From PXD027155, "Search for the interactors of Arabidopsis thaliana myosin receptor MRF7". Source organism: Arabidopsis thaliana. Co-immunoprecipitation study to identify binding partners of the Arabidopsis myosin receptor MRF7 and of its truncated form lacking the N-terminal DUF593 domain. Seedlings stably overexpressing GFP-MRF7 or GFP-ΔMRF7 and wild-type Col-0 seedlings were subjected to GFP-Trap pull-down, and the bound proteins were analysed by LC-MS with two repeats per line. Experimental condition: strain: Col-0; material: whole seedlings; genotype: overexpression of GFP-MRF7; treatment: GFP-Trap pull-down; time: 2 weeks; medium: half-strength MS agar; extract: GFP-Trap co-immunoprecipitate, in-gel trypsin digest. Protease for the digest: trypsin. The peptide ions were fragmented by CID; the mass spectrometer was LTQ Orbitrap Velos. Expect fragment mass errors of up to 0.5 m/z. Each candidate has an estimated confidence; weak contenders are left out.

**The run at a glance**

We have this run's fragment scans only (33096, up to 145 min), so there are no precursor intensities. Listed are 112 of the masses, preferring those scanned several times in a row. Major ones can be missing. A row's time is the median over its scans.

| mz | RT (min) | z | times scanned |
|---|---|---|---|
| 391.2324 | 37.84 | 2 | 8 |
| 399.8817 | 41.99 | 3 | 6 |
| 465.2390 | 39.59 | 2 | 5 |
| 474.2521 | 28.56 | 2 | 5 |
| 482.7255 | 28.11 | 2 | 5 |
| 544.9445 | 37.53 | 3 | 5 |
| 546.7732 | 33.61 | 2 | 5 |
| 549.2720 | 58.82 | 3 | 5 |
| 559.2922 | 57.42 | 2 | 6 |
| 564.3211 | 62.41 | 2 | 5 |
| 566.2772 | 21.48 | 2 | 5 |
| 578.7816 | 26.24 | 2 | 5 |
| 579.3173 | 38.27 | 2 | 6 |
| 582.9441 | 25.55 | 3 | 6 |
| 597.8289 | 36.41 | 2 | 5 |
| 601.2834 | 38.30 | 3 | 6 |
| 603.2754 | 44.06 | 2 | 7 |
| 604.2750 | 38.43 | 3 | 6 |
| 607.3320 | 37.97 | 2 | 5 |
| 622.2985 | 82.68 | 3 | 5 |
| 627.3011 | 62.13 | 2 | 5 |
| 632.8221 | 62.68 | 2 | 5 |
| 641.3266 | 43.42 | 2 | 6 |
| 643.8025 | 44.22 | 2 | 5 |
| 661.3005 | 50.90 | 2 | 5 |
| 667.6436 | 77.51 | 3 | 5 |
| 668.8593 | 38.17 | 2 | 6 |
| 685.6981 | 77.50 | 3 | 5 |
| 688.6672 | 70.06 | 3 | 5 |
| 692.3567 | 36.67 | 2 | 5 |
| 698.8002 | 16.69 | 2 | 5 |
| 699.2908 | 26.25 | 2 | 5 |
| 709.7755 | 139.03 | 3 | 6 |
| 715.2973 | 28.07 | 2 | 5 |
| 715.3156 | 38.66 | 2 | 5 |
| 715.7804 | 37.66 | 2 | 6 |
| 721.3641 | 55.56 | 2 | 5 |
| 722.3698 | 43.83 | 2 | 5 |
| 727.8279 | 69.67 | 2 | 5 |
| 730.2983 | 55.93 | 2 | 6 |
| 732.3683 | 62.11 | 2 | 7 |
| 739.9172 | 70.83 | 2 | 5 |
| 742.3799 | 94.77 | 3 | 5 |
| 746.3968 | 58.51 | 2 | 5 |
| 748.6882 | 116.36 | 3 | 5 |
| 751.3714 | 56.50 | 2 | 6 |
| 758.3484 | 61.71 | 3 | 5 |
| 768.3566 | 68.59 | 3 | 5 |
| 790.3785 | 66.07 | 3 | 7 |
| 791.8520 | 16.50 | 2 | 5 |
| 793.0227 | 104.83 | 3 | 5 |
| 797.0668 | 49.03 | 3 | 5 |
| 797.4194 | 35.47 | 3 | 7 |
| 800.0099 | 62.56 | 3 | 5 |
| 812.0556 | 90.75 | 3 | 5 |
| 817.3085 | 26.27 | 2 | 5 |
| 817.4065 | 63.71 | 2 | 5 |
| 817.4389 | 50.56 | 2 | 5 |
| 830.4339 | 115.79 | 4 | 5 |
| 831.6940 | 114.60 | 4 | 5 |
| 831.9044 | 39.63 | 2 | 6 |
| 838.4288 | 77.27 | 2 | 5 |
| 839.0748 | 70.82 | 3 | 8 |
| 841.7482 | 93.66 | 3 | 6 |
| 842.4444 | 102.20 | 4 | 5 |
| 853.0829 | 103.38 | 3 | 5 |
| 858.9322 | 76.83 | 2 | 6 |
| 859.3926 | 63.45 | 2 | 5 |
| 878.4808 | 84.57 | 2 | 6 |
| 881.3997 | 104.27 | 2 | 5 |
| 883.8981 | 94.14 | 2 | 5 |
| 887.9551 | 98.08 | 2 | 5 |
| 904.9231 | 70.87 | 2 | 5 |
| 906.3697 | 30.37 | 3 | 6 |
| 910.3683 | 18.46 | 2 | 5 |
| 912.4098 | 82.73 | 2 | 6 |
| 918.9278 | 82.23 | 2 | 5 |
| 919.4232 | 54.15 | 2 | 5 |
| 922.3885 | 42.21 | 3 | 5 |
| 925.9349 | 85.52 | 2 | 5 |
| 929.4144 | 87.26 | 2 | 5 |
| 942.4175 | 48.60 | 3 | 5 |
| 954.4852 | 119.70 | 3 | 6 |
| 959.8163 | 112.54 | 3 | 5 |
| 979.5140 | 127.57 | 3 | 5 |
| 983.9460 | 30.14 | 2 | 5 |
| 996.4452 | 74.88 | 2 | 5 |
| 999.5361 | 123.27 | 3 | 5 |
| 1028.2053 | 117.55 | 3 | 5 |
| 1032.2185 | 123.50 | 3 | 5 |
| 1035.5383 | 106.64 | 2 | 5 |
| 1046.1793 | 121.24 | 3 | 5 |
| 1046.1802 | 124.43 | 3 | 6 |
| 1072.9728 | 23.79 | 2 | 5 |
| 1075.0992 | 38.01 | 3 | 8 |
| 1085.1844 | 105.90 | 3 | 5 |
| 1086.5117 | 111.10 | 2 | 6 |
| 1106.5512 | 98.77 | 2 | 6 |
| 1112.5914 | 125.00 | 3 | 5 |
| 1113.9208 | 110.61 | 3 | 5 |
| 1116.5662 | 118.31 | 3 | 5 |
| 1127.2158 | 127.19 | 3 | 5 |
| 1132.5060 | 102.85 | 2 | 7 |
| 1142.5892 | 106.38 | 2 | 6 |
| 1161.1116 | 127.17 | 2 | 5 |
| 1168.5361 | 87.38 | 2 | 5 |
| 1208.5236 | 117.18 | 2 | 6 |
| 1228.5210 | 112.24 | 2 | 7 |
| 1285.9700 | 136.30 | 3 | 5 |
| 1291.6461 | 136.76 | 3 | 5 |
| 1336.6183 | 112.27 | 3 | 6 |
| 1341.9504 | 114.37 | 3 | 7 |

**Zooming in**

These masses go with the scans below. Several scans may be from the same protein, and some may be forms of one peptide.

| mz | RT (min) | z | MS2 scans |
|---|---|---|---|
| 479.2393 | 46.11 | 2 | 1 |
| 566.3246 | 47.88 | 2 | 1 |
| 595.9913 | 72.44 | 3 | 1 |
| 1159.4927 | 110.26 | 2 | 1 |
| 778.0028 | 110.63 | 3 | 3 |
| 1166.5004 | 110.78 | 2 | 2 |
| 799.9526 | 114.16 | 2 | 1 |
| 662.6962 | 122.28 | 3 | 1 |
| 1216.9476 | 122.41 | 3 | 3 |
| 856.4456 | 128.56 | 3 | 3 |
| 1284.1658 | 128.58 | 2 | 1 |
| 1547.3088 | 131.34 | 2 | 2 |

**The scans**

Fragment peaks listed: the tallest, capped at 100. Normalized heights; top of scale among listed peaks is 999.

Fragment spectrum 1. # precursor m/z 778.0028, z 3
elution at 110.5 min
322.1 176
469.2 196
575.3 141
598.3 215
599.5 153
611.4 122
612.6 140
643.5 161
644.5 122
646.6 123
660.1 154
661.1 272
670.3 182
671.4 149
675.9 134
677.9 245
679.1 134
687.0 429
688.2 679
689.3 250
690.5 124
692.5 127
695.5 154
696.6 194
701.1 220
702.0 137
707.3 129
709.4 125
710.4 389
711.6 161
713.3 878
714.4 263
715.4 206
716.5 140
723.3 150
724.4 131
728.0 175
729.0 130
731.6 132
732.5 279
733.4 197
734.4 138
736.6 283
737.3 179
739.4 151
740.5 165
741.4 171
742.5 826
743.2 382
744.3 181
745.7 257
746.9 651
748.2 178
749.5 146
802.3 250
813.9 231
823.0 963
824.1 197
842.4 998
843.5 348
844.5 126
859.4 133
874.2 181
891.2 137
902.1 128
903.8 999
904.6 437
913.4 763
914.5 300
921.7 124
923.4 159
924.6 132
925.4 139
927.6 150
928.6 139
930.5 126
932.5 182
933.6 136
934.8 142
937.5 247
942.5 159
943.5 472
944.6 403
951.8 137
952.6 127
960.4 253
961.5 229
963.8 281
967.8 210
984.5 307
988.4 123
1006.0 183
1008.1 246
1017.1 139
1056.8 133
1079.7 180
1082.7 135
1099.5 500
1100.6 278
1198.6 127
Fragment ions: y3 = 469.2, y4 = 598.3, y5 = 713.3, y6 = 842.4, y7 = 913.4, y8 = 984.5, y9 = 1099.5, y10 = 1198.6, y11++ = 687.0, y14++ = 823.0, y17++ = 1017.1, b6 = 688.2, b7 = 802.3, b8 = 859.4, b9 = 960.4, b13++ = 710.4, b17++ = 932.5, b18++ = 1006.0, b19++ = 1079.7, b6-H2O = 670.3, b6 isotope = 689.3, y5 isotope = 714.4, y6 isotope = 843.5, y7 isotope = 914.5, y9 isotope = 1100.6
Peptide candidates: {"GEIC[+57.0215]DINGTC[+71.0371]VDAAEDEFFR": "90%"}
Source protein: ATP synthase gamma chain 1, chloroplastic (ATPC1, Q01908)

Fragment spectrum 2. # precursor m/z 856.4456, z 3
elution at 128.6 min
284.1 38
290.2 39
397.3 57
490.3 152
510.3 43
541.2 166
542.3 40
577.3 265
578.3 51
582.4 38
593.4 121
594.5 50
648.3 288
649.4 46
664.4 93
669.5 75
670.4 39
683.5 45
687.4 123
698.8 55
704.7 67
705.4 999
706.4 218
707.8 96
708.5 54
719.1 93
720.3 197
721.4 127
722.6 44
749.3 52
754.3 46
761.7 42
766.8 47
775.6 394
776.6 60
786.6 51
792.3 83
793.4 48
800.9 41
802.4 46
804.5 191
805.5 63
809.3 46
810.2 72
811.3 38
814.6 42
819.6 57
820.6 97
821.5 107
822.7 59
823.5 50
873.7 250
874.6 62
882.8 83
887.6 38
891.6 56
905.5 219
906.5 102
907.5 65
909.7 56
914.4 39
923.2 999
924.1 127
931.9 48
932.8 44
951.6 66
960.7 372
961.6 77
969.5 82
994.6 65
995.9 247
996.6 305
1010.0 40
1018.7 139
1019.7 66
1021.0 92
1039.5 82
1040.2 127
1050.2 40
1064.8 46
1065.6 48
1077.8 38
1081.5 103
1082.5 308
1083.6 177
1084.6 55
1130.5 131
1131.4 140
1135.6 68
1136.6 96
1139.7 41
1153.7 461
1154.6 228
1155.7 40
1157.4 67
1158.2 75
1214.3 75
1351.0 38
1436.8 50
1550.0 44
Fragment ions: y2 = 290.2, y4 = 490.3, y5 = 577.3, y6 = 648.3, y7 = 705.4, y8 = 804.5, y9 = 905.5, y10 = 1018.7, y13++ = 707.8, b6 = 582.4, b8 = 754.3, b10 = 969.5, b11 = 1082.5, b12 = 1153.7, b14 = 1436.8, b14++ = 719.1, b15 = 1550.0, b15++ = 775.6, b17++ = 882.8, b19++ = 960.7, b20++ = 995.9, b21++ = 1039.5, b23++ = 1139.7, y7-H2O = 687.4, y8-H2O = 786.6, y9-H2O = 887.6, b11-NH3 = 1065.6, b12-H2O = 1135.6, b12-NH3 = 1136.6, b17-H2O++ = 873.7, b18-H2O++ = 923.2, y5 isotope = 578.3, y6 isotope = 649.4, y7 isotope = 706.4, y8 isotope = 805.5, y9 isotope = 906.5, y10 isotope = 1019.7, b11 isotope = 1083.6, b12 isotope = 1154.6
Peptide candidates: {"SGPNPETATNIAPWILTVGASTVDR": "99%"}
Source protein: Subtilisin-like protease SBT1.4 (SBT1.4, Q9LVJ1)

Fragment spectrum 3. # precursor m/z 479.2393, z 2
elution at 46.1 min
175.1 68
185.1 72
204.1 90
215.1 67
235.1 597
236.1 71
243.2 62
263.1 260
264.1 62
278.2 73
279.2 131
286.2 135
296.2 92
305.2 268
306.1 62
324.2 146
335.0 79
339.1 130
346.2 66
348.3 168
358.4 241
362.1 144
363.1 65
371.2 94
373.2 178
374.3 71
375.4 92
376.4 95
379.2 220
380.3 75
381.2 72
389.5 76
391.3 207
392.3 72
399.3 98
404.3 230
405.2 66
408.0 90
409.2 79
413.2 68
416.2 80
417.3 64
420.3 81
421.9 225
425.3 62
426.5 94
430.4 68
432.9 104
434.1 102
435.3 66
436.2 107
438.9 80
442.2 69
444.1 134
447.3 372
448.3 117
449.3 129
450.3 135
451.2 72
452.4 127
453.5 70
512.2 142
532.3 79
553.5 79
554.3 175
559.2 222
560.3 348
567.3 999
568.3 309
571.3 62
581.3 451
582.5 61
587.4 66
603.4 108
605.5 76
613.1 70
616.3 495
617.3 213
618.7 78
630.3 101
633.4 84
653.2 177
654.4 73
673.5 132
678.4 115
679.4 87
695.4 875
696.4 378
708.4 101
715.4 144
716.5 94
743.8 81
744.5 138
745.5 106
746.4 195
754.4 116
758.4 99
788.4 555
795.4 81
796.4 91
Fragment ions: y2 = 204.1, y3 = 305.2, y4 = 452.4, y5 = 567.3, y6 = 695.4, y6++ = 348.3, y7++ = 421.9, b2 = 263.1, b3 = 391.3, b6 = 754.4, y6-NH3 = 678.4, b3-H2O = 373.2, a2 = 235.1, b3 isotope = 392.3, y5 isotope = 568.3, y6 isotope = 696.4
Peptide candidates: {"DFKDFTGK": "99%"}
Source protein: Oxygen-evolving enhancer protein 1-1, chloroplastic (PSBO1, P23321)

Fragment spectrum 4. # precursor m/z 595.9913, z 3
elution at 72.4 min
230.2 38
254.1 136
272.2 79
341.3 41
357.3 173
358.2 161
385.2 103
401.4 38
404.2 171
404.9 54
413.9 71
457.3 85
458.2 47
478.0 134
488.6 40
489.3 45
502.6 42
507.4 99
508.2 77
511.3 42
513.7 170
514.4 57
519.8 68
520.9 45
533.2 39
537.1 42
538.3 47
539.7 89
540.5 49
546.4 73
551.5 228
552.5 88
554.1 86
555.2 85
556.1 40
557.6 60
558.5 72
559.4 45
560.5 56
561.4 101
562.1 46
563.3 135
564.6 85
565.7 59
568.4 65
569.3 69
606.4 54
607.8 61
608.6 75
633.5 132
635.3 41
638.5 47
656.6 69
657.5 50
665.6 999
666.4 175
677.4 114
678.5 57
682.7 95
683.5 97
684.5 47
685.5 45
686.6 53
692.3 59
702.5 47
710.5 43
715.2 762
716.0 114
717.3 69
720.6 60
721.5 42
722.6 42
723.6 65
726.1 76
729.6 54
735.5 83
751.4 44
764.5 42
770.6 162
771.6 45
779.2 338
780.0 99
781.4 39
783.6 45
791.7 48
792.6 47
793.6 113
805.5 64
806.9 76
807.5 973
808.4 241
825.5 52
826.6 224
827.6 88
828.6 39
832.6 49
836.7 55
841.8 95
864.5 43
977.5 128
Fragment ions: y3 = 401.4, y7 = 729.6, y8 = 826.6, y9++ = 478.0, y10++ = 551.5, y12++ = 665.6, y13++ = 715.2, y14++ = 779.2, b2 = 230.2, b4 = 457.3, y8 isotope = 827.6
Peptide candidates: {"NDQVDLM[+15.9949]KPGATVILR": "99%"}
Source protein: Uncharacterized protein At4g28440 (At4g28440, O49453)

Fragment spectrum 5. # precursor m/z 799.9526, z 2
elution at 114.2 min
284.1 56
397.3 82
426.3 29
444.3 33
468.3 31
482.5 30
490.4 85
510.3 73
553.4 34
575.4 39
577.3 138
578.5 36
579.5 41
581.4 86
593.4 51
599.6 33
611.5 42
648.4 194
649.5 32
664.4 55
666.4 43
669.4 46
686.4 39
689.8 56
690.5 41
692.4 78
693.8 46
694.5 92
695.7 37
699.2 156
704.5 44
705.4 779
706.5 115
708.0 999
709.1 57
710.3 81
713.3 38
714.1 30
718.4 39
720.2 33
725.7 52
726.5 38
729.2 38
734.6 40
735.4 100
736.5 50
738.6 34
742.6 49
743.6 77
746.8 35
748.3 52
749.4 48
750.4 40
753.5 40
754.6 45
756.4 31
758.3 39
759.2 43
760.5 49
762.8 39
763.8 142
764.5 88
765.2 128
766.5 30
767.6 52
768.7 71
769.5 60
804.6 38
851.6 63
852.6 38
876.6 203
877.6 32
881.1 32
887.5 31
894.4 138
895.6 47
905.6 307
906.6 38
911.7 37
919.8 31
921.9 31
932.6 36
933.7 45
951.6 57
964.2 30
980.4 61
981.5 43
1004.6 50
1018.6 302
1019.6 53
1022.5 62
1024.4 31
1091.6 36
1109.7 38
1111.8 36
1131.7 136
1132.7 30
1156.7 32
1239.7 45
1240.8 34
Relative to scan 2, the neutral mass is about 968.42 Da lighter. Shared peaks include that scan's y4, y5, y6, y7, y8, y9, y10 and y13++. Moved by the same mass: that scan's b14 to 468.3 (b4 here), b15 to 581.4 (b5 here).
Fragment ions: y4 = 490.4, y5 = 577.3, y6 = 648.4, y7 = 705.4, y8 = 804.6, y9 = 905.6, y10 = 1018.6, y11 = 1131.7, y13++ = 708.0, b4 = 468.3, b5 = 581.4, b6 = 694.5, b9 = 951.6, b11 = 1109.7, y9-H2O = 887.5, y13-H2O++ = 699.2, b8-H2O = 876.6, b9-H2O = 933.7, b10-H2O = 1004.6, b11-H2O = 1091.6, a5 = 553.4, y5 isotope = 578.5, y6 isotope = 649.5, b6 isotope = 695.7, y7 isotope = 706.5, b8-H2O isotope = 877.6, y9 isotope = 906.6, y10 isotope = 1019.6, y11 isotope = 1132.7
Peptide candidates: {"IAPWILTVGASTVDR": "99%"}
Source protein: Subtilisin-like protease SBT1.4 (SBT1.4, Q9LVJ1)

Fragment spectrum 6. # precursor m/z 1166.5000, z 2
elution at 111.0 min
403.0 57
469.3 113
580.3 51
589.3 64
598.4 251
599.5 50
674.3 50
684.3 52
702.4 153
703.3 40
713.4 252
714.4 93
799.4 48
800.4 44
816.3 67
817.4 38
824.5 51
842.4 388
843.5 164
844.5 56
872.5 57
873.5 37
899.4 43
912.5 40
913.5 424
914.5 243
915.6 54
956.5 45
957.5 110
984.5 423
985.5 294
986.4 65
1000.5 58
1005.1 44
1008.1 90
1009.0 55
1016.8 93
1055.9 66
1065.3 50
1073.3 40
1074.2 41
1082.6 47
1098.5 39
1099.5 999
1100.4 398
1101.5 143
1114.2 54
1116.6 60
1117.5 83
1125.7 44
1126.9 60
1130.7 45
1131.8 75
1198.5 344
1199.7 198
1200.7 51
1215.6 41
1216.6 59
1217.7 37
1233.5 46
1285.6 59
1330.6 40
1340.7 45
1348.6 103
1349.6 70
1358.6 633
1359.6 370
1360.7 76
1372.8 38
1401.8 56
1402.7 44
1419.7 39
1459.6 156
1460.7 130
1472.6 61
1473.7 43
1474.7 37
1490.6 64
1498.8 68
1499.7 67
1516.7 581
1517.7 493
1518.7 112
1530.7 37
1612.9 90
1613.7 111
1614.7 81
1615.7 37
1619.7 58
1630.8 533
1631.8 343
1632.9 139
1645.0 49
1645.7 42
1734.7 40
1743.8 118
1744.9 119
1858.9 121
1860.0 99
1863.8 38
The same neutral mass as scan 1, in a different charge state and at about the same time. A modification may sit on another residue here, which would move the fragments between the two sites. The peaks in common include that scan's y4, y5, y6, y7, y8, y9, y10 and y17++.
Fragment ions: y3 = 469.3, y4 = 598.4, y5 = 713.4, y6 = 842.4, y7 = 913.5, y8 = 984.5, y9 = 1099.5, y10 = 1198.5, y11 = 1358.6, y12 = 1459.6, y13 = 1516.7, y14 = 1630.8, y15 = 1743.8, y15++ = 872.5, y17++ = 1016.8, b5 = 589.3, b6 = 702.4, b7 = 816.3, b11 = 1233.5, b12 = 1348.6, b13 = 1419.7, b14 = 1490.6, b15 = 1619.7, b16 = 1734.7, b17 = 1863.8, y4-H2O = 580.3, y6-H2O = 824.5, y9-NH3 = 1082.6, y14-NH3 = 1613.7, y17-H2O++ = 1008.1, b6-H2O = 684.3, b7-NH3 = 799.4, b9-H2O = 956.5, b9-NH3 = 957.5, b10-H2O = 1116.6, b10-NH3 = 1117.5, b11-H2O = 1215.6, b11-NH3 = 1216.6, b12-H2O = 1330.6, b14-H2O = 1472.6, a6 = 674.3, y4 isotope = 599.5, b6 isotope = 703.3, y5 isotope = 714.4, b7 isotope = 817.4, y6 isotope = 843.5, y7 isotope = 914.5, y8 isotope = 985.5, y9 isotope = 1100.4, y10 isotope = 1199.7, b11-NH3 isotope = 1217.7, b12 isotope = 1349.6, y11 isotope = 1359.6, y12 isotope = 1460.7, y13 isotope = 1517.7, y14-NH3 isotope = 1614.7, y14 isotope = 1631.8, y15 isotope = 1744.9
Peptide candidates: {"GEIC[+57.0215]D[+14.0157]INGTC[+57.0215]VDAAEDEFFR": "65%", "GE[+14.0157]IC[+57.0215]DINGTC[+57.0215]VDAAEDEFFR": "20%", "something unlisted": "15%"}
The site of the modification is ambiguous.
Source protein: ATP synthase gamma chain 1, chloroplastic (ATPC1, Q01908)

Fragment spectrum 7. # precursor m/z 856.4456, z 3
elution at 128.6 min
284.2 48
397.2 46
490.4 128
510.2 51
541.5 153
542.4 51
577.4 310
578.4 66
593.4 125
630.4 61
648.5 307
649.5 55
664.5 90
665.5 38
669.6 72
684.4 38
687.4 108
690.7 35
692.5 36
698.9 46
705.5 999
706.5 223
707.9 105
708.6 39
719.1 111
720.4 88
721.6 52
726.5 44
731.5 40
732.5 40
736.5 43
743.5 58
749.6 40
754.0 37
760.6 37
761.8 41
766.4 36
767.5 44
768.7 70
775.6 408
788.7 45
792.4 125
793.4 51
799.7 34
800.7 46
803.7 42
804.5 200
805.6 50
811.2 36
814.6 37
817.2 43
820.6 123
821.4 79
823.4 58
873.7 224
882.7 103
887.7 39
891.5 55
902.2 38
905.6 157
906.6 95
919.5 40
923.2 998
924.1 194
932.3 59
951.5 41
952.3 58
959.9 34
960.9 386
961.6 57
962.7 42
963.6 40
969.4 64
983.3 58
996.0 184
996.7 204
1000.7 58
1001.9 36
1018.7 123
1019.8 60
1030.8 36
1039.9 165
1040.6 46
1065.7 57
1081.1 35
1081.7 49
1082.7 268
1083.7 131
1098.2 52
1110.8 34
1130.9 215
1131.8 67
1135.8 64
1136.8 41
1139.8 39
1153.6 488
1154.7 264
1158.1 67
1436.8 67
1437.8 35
The same precursor as scan 2 and at about the same time. The peaks in common include that scan's y4, y5, y6, y7, y8, y9, y10 and y13++.
Fragment ions: y4 = 490.4, y5 = 577.4, y6 = 648.5, y7 = 705.5, y8 = 804.5, y9 = 905.6, y10 = 1018.7, y13++ = 707.9, y14++ = 743.5, b11 = 1082.7, b12 = 1153.6, b14 = 1436.8, b14++ = 719.1, b15++ = 775.6, b17++ = 882.7, b19++ = 960.9, b20++ = 996.0, b21++ = 1039.9, y6-H2O = 630.4, y7-H2O = 687.4, b8-H2O = 736.5, b17-H2O++ = 873.7, b18-H2O++ = 923.2, b23-H2O++ = 1130.9, y5 isotope = 578.4, y6 isotope = 649.5, y7 isotope = 706.5, y8 isotope = 805.6, y9 isotope = 906.6, y10 isotope = 1019.8, b11 isotope = 1083.7, b12 isotope = 1154.7, b14 isotope = 1437.8
Peptide candidates: {"SGPNPETATNIAPWILTVGASTVDR": "99%"}
Source protein: Subtilisin-like protease SBT1.4 (SBT1.4, Q9LVJ1)

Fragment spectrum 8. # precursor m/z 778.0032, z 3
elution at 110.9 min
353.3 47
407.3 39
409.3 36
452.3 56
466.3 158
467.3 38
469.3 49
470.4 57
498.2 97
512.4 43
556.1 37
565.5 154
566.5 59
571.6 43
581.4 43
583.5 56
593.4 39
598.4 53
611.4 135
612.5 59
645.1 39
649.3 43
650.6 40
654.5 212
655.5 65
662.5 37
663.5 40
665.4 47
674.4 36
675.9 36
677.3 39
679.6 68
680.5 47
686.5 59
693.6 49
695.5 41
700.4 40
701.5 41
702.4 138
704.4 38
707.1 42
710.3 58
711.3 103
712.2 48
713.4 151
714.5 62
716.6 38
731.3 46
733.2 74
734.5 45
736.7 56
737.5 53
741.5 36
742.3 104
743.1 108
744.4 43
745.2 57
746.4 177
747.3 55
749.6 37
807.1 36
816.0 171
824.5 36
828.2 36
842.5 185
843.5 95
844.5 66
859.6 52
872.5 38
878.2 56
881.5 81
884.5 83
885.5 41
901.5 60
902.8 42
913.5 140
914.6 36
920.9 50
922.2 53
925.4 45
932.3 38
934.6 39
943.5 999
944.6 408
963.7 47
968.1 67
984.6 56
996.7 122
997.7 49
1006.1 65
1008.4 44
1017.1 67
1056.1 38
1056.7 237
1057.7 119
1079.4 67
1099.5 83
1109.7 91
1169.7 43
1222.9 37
Fragment ions: no ion series assigned
Peptide candidates: no reliable match

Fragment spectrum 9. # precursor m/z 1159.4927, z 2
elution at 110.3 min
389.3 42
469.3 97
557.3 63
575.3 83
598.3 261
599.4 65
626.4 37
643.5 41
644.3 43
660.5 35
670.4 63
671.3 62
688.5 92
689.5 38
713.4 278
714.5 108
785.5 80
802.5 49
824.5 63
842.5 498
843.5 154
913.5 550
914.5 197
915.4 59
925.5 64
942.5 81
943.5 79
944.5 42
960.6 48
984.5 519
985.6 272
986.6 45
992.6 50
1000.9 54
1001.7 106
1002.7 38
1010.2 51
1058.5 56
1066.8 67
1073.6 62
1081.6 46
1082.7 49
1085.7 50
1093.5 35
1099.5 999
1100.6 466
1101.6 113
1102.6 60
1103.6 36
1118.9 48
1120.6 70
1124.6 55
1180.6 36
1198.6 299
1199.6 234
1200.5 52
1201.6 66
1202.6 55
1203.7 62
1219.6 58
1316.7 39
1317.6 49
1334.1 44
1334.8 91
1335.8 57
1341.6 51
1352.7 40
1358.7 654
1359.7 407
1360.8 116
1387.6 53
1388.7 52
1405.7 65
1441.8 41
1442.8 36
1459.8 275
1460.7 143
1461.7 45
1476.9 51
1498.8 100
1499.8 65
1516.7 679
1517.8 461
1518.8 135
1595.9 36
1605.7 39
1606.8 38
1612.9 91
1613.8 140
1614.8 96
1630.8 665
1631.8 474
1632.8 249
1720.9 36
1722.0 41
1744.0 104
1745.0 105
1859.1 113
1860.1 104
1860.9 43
Compared with scan 1, this peptide measures about 14.02 Da lighter. Shared peaks include that scan's y3, y4, y5, y6, y7, y8, y9 and y10. Moved by the same mass, divided by the ion's charge: that scan's y17++ to 1010.2.
Fragment ions: y3 = 469.3, y4 = 598.3, y5 = 713.4, y6 = 842.5, y7 = 913.5, y8 = 984.5, y9 = 1099.5, y10 = 1198.6, y11 = 1358.7, y12 = 1459.8, y13 = 1516.7, y14 = 1630.8, y15 = 1744.0, y16 = 1859.1, y17++ = 1010.2, b5 = 575.3, b6 = 688.5, b7 = 802.5, b9 = 960.6, b10 = 1120.6, b11 = 1219.6, b12 = 1334.8, b13 = 1405.7, b15 = 1605.7, b16 = 1720.9, y6-H2O = 824.5, y9-H2O = 1081.6, y10-H2O = 1180.6, y11-NH3 = 1341.6, y13-H2O = 1498.8, y14-NH3 = 1613.8, b5-H2O = 557.3, b6-H2O = 670.4, b7-NH3 = 785.5, b9-H2O = 942.5, b11-H2O = 1201.6, b12-H2O = 1316.7, b12-NH3 = 1317.6, b13-H2O = 1387.6, a6 = 660.5, y4 isotope = 599.4, b6 isotope = 689.5, y5 isotope = 714.5, y6 isotope = 843.5, y7 isotope = 914.5, y8 isotope = 985.6, y9 isotope = 1100.6, y10 isotope = 1199.6, b12 isotope = 1335.8, y11 isotope = 1359.7, y12 isotope = 1460.7, y13-H2O isotope = 1499.8, y13 isotope = 1517.8, b15 isotope = 1606.8, y14-NH3 isotope = 1614.8, y14 isotope = 1631.8, b16 isotope = 1722.0, y15 isotope = 1745.0, y16 isotope = 1860.1
Peptide candidates: {"GEIC[+57.0215]DINGTC[+57.0215]VDAAEDEFFR": "99%"}
Source protein: ATP synthase gamma chain 1, chloroplastic (ATPC1, Q01908)

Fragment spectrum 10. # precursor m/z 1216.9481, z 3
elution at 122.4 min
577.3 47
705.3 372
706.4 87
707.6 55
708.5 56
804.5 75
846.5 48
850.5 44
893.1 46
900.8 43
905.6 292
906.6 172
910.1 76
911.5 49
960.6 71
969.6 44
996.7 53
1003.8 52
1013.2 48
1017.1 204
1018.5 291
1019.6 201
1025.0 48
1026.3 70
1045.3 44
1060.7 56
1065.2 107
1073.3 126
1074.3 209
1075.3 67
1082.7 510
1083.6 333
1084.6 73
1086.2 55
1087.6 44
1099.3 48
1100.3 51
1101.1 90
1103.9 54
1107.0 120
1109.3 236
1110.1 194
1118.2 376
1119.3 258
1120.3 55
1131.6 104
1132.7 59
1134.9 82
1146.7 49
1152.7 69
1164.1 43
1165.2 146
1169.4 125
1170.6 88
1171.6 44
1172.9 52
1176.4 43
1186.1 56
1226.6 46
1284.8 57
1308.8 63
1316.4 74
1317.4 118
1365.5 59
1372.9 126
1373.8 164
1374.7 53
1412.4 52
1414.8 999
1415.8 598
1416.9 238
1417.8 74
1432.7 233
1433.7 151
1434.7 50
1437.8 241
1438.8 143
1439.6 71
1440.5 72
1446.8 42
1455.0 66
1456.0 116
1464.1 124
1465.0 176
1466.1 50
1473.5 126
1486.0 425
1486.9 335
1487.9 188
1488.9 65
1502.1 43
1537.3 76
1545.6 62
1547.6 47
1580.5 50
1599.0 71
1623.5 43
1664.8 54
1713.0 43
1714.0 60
Against scan 2, this peptide measures about 1081.51 Da heavier. Shared peaks include scan 2's y5, y7, y8, y9 and y10. Moved by the same mass, divided by the ion's charge: scan 2's b15++ to 1316.4 (b26++ here), b21++ to 1580.5 (b32++ here).
Fragment ions: y5 = 577.3, y7 = 705.3, y8 = 804.5, y9 = 905.6, y10 = 1018.5, y11 = 1131.6, y13 = 1414.8, y14 = 1486.0, y15 = 1599.0, y16 = 1713.0, y21++ = 1107.0, b9 = 911.5, b13 = 1226.6, b15 = 1437.8, b23++ = 1118.2, b26++ = 1316.4, b27++ = 1372.9, b32++ = 1580.5, b21-H2O++ = 1017.1, b23-H2O++ = 1109.3, b22++ or b11 = 1082.7, y7 isotope = 706.4, y9 isotope = 906.6, y10 isotope = 1019.6, y11 isotope = 1132.7, y13 isotope = 1415.8, b15 isotope = 1438.8, y14 isotope = 1486.9
Peptide candidates: {"HGIVVSC[+57.0215]SAGNSGPNPETATNIAPWILTVGASTVDR": "99%"}
Source protein: Subtilisin-like protease SBT1.4 (SBT1.4, Q9LVJ1)

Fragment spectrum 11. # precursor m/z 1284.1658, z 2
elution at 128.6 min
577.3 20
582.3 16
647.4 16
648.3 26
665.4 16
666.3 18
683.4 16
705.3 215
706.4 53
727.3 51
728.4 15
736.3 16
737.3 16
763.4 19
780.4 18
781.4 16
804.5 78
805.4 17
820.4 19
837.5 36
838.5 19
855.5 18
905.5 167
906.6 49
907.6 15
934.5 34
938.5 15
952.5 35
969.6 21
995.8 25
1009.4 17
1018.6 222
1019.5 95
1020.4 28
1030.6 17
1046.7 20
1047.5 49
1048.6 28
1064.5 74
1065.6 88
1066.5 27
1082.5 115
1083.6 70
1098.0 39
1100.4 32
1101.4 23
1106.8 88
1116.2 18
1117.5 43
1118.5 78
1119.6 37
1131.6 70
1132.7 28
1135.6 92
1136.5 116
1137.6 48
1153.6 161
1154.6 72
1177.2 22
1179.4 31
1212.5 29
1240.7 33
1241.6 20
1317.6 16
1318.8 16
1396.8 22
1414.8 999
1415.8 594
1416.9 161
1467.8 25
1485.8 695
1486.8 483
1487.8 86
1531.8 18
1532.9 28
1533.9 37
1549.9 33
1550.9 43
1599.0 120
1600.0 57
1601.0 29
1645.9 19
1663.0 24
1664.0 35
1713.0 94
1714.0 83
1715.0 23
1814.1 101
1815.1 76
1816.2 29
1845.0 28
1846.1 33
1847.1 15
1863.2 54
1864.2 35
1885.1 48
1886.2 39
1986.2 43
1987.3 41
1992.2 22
Same neutral mass as scan 2, at another charge and at about the same time. Recurring here: scan 2's b12, b15, y5, y6, y7, y8, y9 and y10.
Fragment ions: y5 = 577.3, y6 = 648.3, y7 = 705.3, y8 = 804.5, y9 = 905.5, y10 = 1018.6, y11 = 1131.6, y13 = 1414.8, y14 = 1485.8, y15 = 1599.0, y16 = 1713.0, y17 = 1814.1, y18 = 1885.1, y19 = 1986.2, y21++ = 1106.8, y24++ = 1240.7, b6 = 582.3, b10 = 969.6, b11 = 1082.5, b12 = 1153.6, b15 = 1549.9, b16 = 1663.0, y13-H2O = 1396.8, y14-H2O = 1467.8, b7-NH3 = 666.3, b8-H2O = 736.3, b9-H2O = 837.5, b10-NH3 = 952.5, b11-H2O = 1064.5, b11-NH3 = 1065.6, b12-H2O = 1135.6, b12-NH3 = 1136.5, b15-H2O = 1531.8, b15-NH3 = 1532.9, b18-H2O = 1845.0, y7 isotope = 706.4, y8 isotope = 805.4, y9 isotope = 906.6, y10 isotope = 1019.5, b11-NH3 isotope = 1066.5, b11 isotope = 1083.6, y11 isotope = 1132.7, b12-NH3 isotope = 1137.6, b12 isotope = 1154.6, y13 isotope = 1415.8, y14 isotope = 1486.8, y15 isotope = 1600.0, y16 isotope = 1714.0, y17 isotope = 1815.1, y18 isotope = 1886.2, y19 isotope = 1987.3
Peptide candidates: {"SGPNPETATNIAPWILTVGASTVDR": "99%"}
Source protein: Subtilisin-like protease SBT1.4 (SBT1.4, Q9LVJ1)

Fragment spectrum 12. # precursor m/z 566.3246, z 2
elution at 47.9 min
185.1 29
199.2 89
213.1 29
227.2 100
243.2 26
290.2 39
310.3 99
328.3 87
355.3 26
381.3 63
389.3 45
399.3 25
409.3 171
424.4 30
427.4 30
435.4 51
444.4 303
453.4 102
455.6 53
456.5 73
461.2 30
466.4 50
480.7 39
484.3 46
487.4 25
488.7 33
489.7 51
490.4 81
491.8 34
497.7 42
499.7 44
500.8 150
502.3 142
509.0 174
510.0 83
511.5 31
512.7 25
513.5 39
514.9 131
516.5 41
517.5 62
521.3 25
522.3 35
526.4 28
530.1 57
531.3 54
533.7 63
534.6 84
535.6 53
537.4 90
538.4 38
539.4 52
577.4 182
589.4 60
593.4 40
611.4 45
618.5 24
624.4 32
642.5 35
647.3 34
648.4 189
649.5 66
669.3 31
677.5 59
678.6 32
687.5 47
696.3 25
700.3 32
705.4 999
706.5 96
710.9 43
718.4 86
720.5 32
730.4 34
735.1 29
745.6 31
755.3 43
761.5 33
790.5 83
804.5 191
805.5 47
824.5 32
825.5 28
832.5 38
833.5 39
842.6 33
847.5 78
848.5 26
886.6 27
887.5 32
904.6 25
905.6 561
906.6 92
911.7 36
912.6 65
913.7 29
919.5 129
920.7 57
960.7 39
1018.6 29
Compared with scan 5, this peptide measures about 467.26 Da lighter. Recurring here: that scan's y4, y5, y6, y7, y8, y9 and y10. Shifted by that mass: that scan's b6 to 227.2 (b2 here), b9 to 484.3 (b5 here), b11 to 642.5 (b7 here).
Fragment ions: y2 = 290.2, y3 = 389.3, y4 = 490.4, y5 = 577.4, y6 = 648.4, y7 = 705.4, y8 = 804.5, y9 = 905.6, y9++ = 453.4, y10 = 1018.6, b2 = 227.2, b3 = 328.3, b4 = 427.4, b5 = 484.3, b7 = 642.5, b9 = 842.6, y7-H2O = 687.5, y9-H2O++ = 444.4, b3-H2O = 310.3, b4-H2O = 409.3, b5-H2O = 466.4, b6-H2O = 537.4, b7-H2O = 624.4, b9-H2O = 824.5, a2 = 199.2, a4 = 399.3, b6-H2O isotope = 538.4, y6 isotope = 649.5, y7 isotope = 706.5, y8 isotope = 805.5, y9 isotope = 906.6
Peptide candidates: {"ILTVGASTVDR": "99%"}
Source protein: Subtilisin-like protease SBT1.4 (SBT1.4, Q9LVJ1)

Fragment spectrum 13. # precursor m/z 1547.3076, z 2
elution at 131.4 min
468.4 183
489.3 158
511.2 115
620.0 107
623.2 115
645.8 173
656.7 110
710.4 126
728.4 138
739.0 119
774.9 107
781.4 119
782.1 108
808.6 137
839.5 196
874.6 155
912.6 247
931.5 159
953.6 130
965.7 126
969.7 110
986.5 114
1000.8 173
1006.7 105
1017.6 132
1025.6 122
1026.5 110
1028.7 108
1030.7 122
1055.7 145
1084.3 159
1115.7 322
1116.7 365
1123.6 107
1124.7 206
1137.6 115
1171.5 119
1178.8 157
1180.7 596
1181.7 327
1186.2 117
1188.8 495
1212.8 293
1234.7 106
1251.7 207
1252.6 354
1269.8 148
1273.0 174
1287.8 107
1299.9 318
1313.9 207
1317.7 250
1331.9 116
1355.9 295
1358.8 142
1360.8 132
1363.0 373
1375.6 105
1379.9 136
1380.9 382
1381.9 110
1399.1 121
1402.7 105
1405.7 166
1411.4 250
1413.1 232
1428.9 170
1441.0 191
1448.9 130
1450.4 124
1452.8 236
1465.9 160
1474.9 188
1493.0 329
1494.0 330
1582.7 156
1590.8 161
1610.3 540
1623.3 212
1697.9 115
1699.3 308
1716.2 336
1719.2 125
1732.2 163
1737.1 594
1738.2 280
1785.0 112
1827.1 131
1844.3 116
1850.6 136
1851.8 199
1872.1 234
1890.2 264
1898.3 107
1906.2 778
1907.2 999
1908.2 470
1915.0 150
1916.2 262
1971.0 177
Fragment ions: y10 = 1123.6, y11 = 1180.7, y12 = 1251.7, y13 = 1379.9, y14 = 1493.0, y18 = 1906.2, y18++ = 953.6, b11 = 1025.6, b12 = 1188.8, b14 = 1358.8, b20 = 1971.0, y12-NH3 = 1234.7, y14-H2O = 1474.9, b17-NH3 = 1697.9, y11 isotope = 1181.7, y14 isotope = 1494.0, y18 isotope = 1907.2
Peptide candidates: {"VVSVGDGIAQVYGLNEIQAGEM[+15.9949]VLFANGVK": "90%"}
Source protein: ATP synthase subunit alpha, mitochondrial (ATPA, P92549)

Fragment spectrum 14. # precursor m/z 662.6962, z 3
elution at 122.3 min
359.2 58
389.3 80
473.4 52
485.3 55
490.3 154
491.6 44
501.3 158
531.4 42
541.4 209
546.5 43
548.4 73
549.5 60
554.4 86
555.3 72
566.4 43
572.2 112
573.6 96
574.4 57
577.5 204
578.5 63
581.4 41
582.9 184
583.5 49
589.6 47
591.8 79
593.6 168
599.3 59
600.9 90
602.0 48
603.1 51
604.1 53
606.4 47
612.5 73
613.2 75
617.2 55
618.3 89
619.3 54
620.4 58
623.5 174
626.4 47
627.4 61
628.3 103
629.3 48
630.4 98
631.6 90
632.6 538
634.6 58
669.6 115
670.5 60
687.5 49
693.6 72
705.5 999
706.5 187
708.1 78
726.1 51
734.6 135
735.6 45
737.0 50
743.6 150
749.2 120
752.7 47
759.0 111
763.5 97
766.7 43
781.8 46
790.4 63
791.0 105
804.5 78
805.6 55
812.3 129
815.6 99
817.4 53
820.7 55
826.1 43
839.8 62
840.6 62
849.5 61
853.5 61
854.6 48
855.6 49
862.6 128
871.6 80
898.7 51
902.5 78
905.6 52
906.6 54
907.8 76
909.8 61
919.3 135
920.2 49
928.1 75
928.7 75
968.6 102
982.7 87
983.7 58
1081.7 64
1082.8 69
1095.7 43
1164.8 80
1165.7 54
Against scan 5, this peptide measures about 387.18 Da heavier. Recurring here: that scan's y4, y5, y7, y8 and y9. Shifted by that mass: scan 5's b5 to 968.6 (b9 here), b6 to 1081.7 (b10 here).
Fragment ions: y3 = 389.3, y4 = 490.3, y5 = 577.5, y7 = 705.5, y8 = 804.5, y9 = 905.6, y11++ = 566.4, y14++ = 743.6, b5 = 501.3, b6 = 572.2, b7 = 669.6, b9 = 968.6, b10 = 1081.7, b10++ = 541.4, b15++ = 749.2, y6-H2O = 630.4, y14-H2O++ = 734.6, b6-H2O = 554.4, b11-H2O++ = 582.9, b12-H2O++ = 632.6, y5 isotope = 578.5, b7 isotope = 670.5, y7 isotope = 706.5
Peptide candidates: {"TATNIAPWILTVGASTVDR": "99%"}
Source protein: Subtilisin-like protease SBT1.4 (SBT1.4, Q9LVJ1)

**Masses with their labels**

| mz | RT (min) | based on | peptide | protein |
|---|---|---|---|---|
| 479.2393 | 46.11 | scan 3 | DFKDFTGK | PSBO1 |
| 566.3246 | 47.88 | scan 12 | ILTVGASTVDR | SBT1.4 |
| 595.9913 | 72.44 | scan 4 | NDQVDLM[+15.9949]KPGATVILR | At4g28440 |
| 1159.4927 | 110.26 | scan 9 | GEIC[+57.0215]DINGTC[+57.0215]VDAAEDEFFR | ATPC1 |
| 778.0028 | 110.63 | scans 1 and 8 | GEIC[+57.0215]DINGTC[+71.0371]VDAAEDEFFR | ATPC1 |
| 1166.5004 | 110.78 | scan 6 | GEIC[+57.0215]D[+14.0157]INGTC[+57.0215]VDAAEDEFFR (site uncertain) | ATPC1 |
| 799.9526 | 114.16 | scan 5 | IAPWILTVGASTVDR | SBT1.4 |
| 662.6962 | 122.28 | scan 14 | TATNIAPWILTVGASTVDR | SBT1.4 |
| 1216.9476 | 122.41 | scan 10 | HGIVVSC[+57.0215]SAGNSGPNPETATNIAPWILTVGASTVDR | SBT1.4 |
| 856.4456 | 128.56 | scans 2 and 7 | SGPNPETATNIAPWILTVGASTVDR | SBT1.4 |
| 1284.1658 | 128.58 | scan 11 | SGPNPETATNIAPWILTVGASTVDR | SBT1.4 |
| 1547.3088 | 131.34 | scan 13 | VVSVGDGIAQVYGLNEIQAGEM[+15.9949]VLFANGVK | ATPA |

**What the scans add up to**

- Scans 2, 5, 7, 10, 11, 12 and 14: 5 peptides of Subtilisin-like protease SBT1.4 (SBT1.4, Q9LVJ1). These scans cover residues 311-346 of its 777 residues.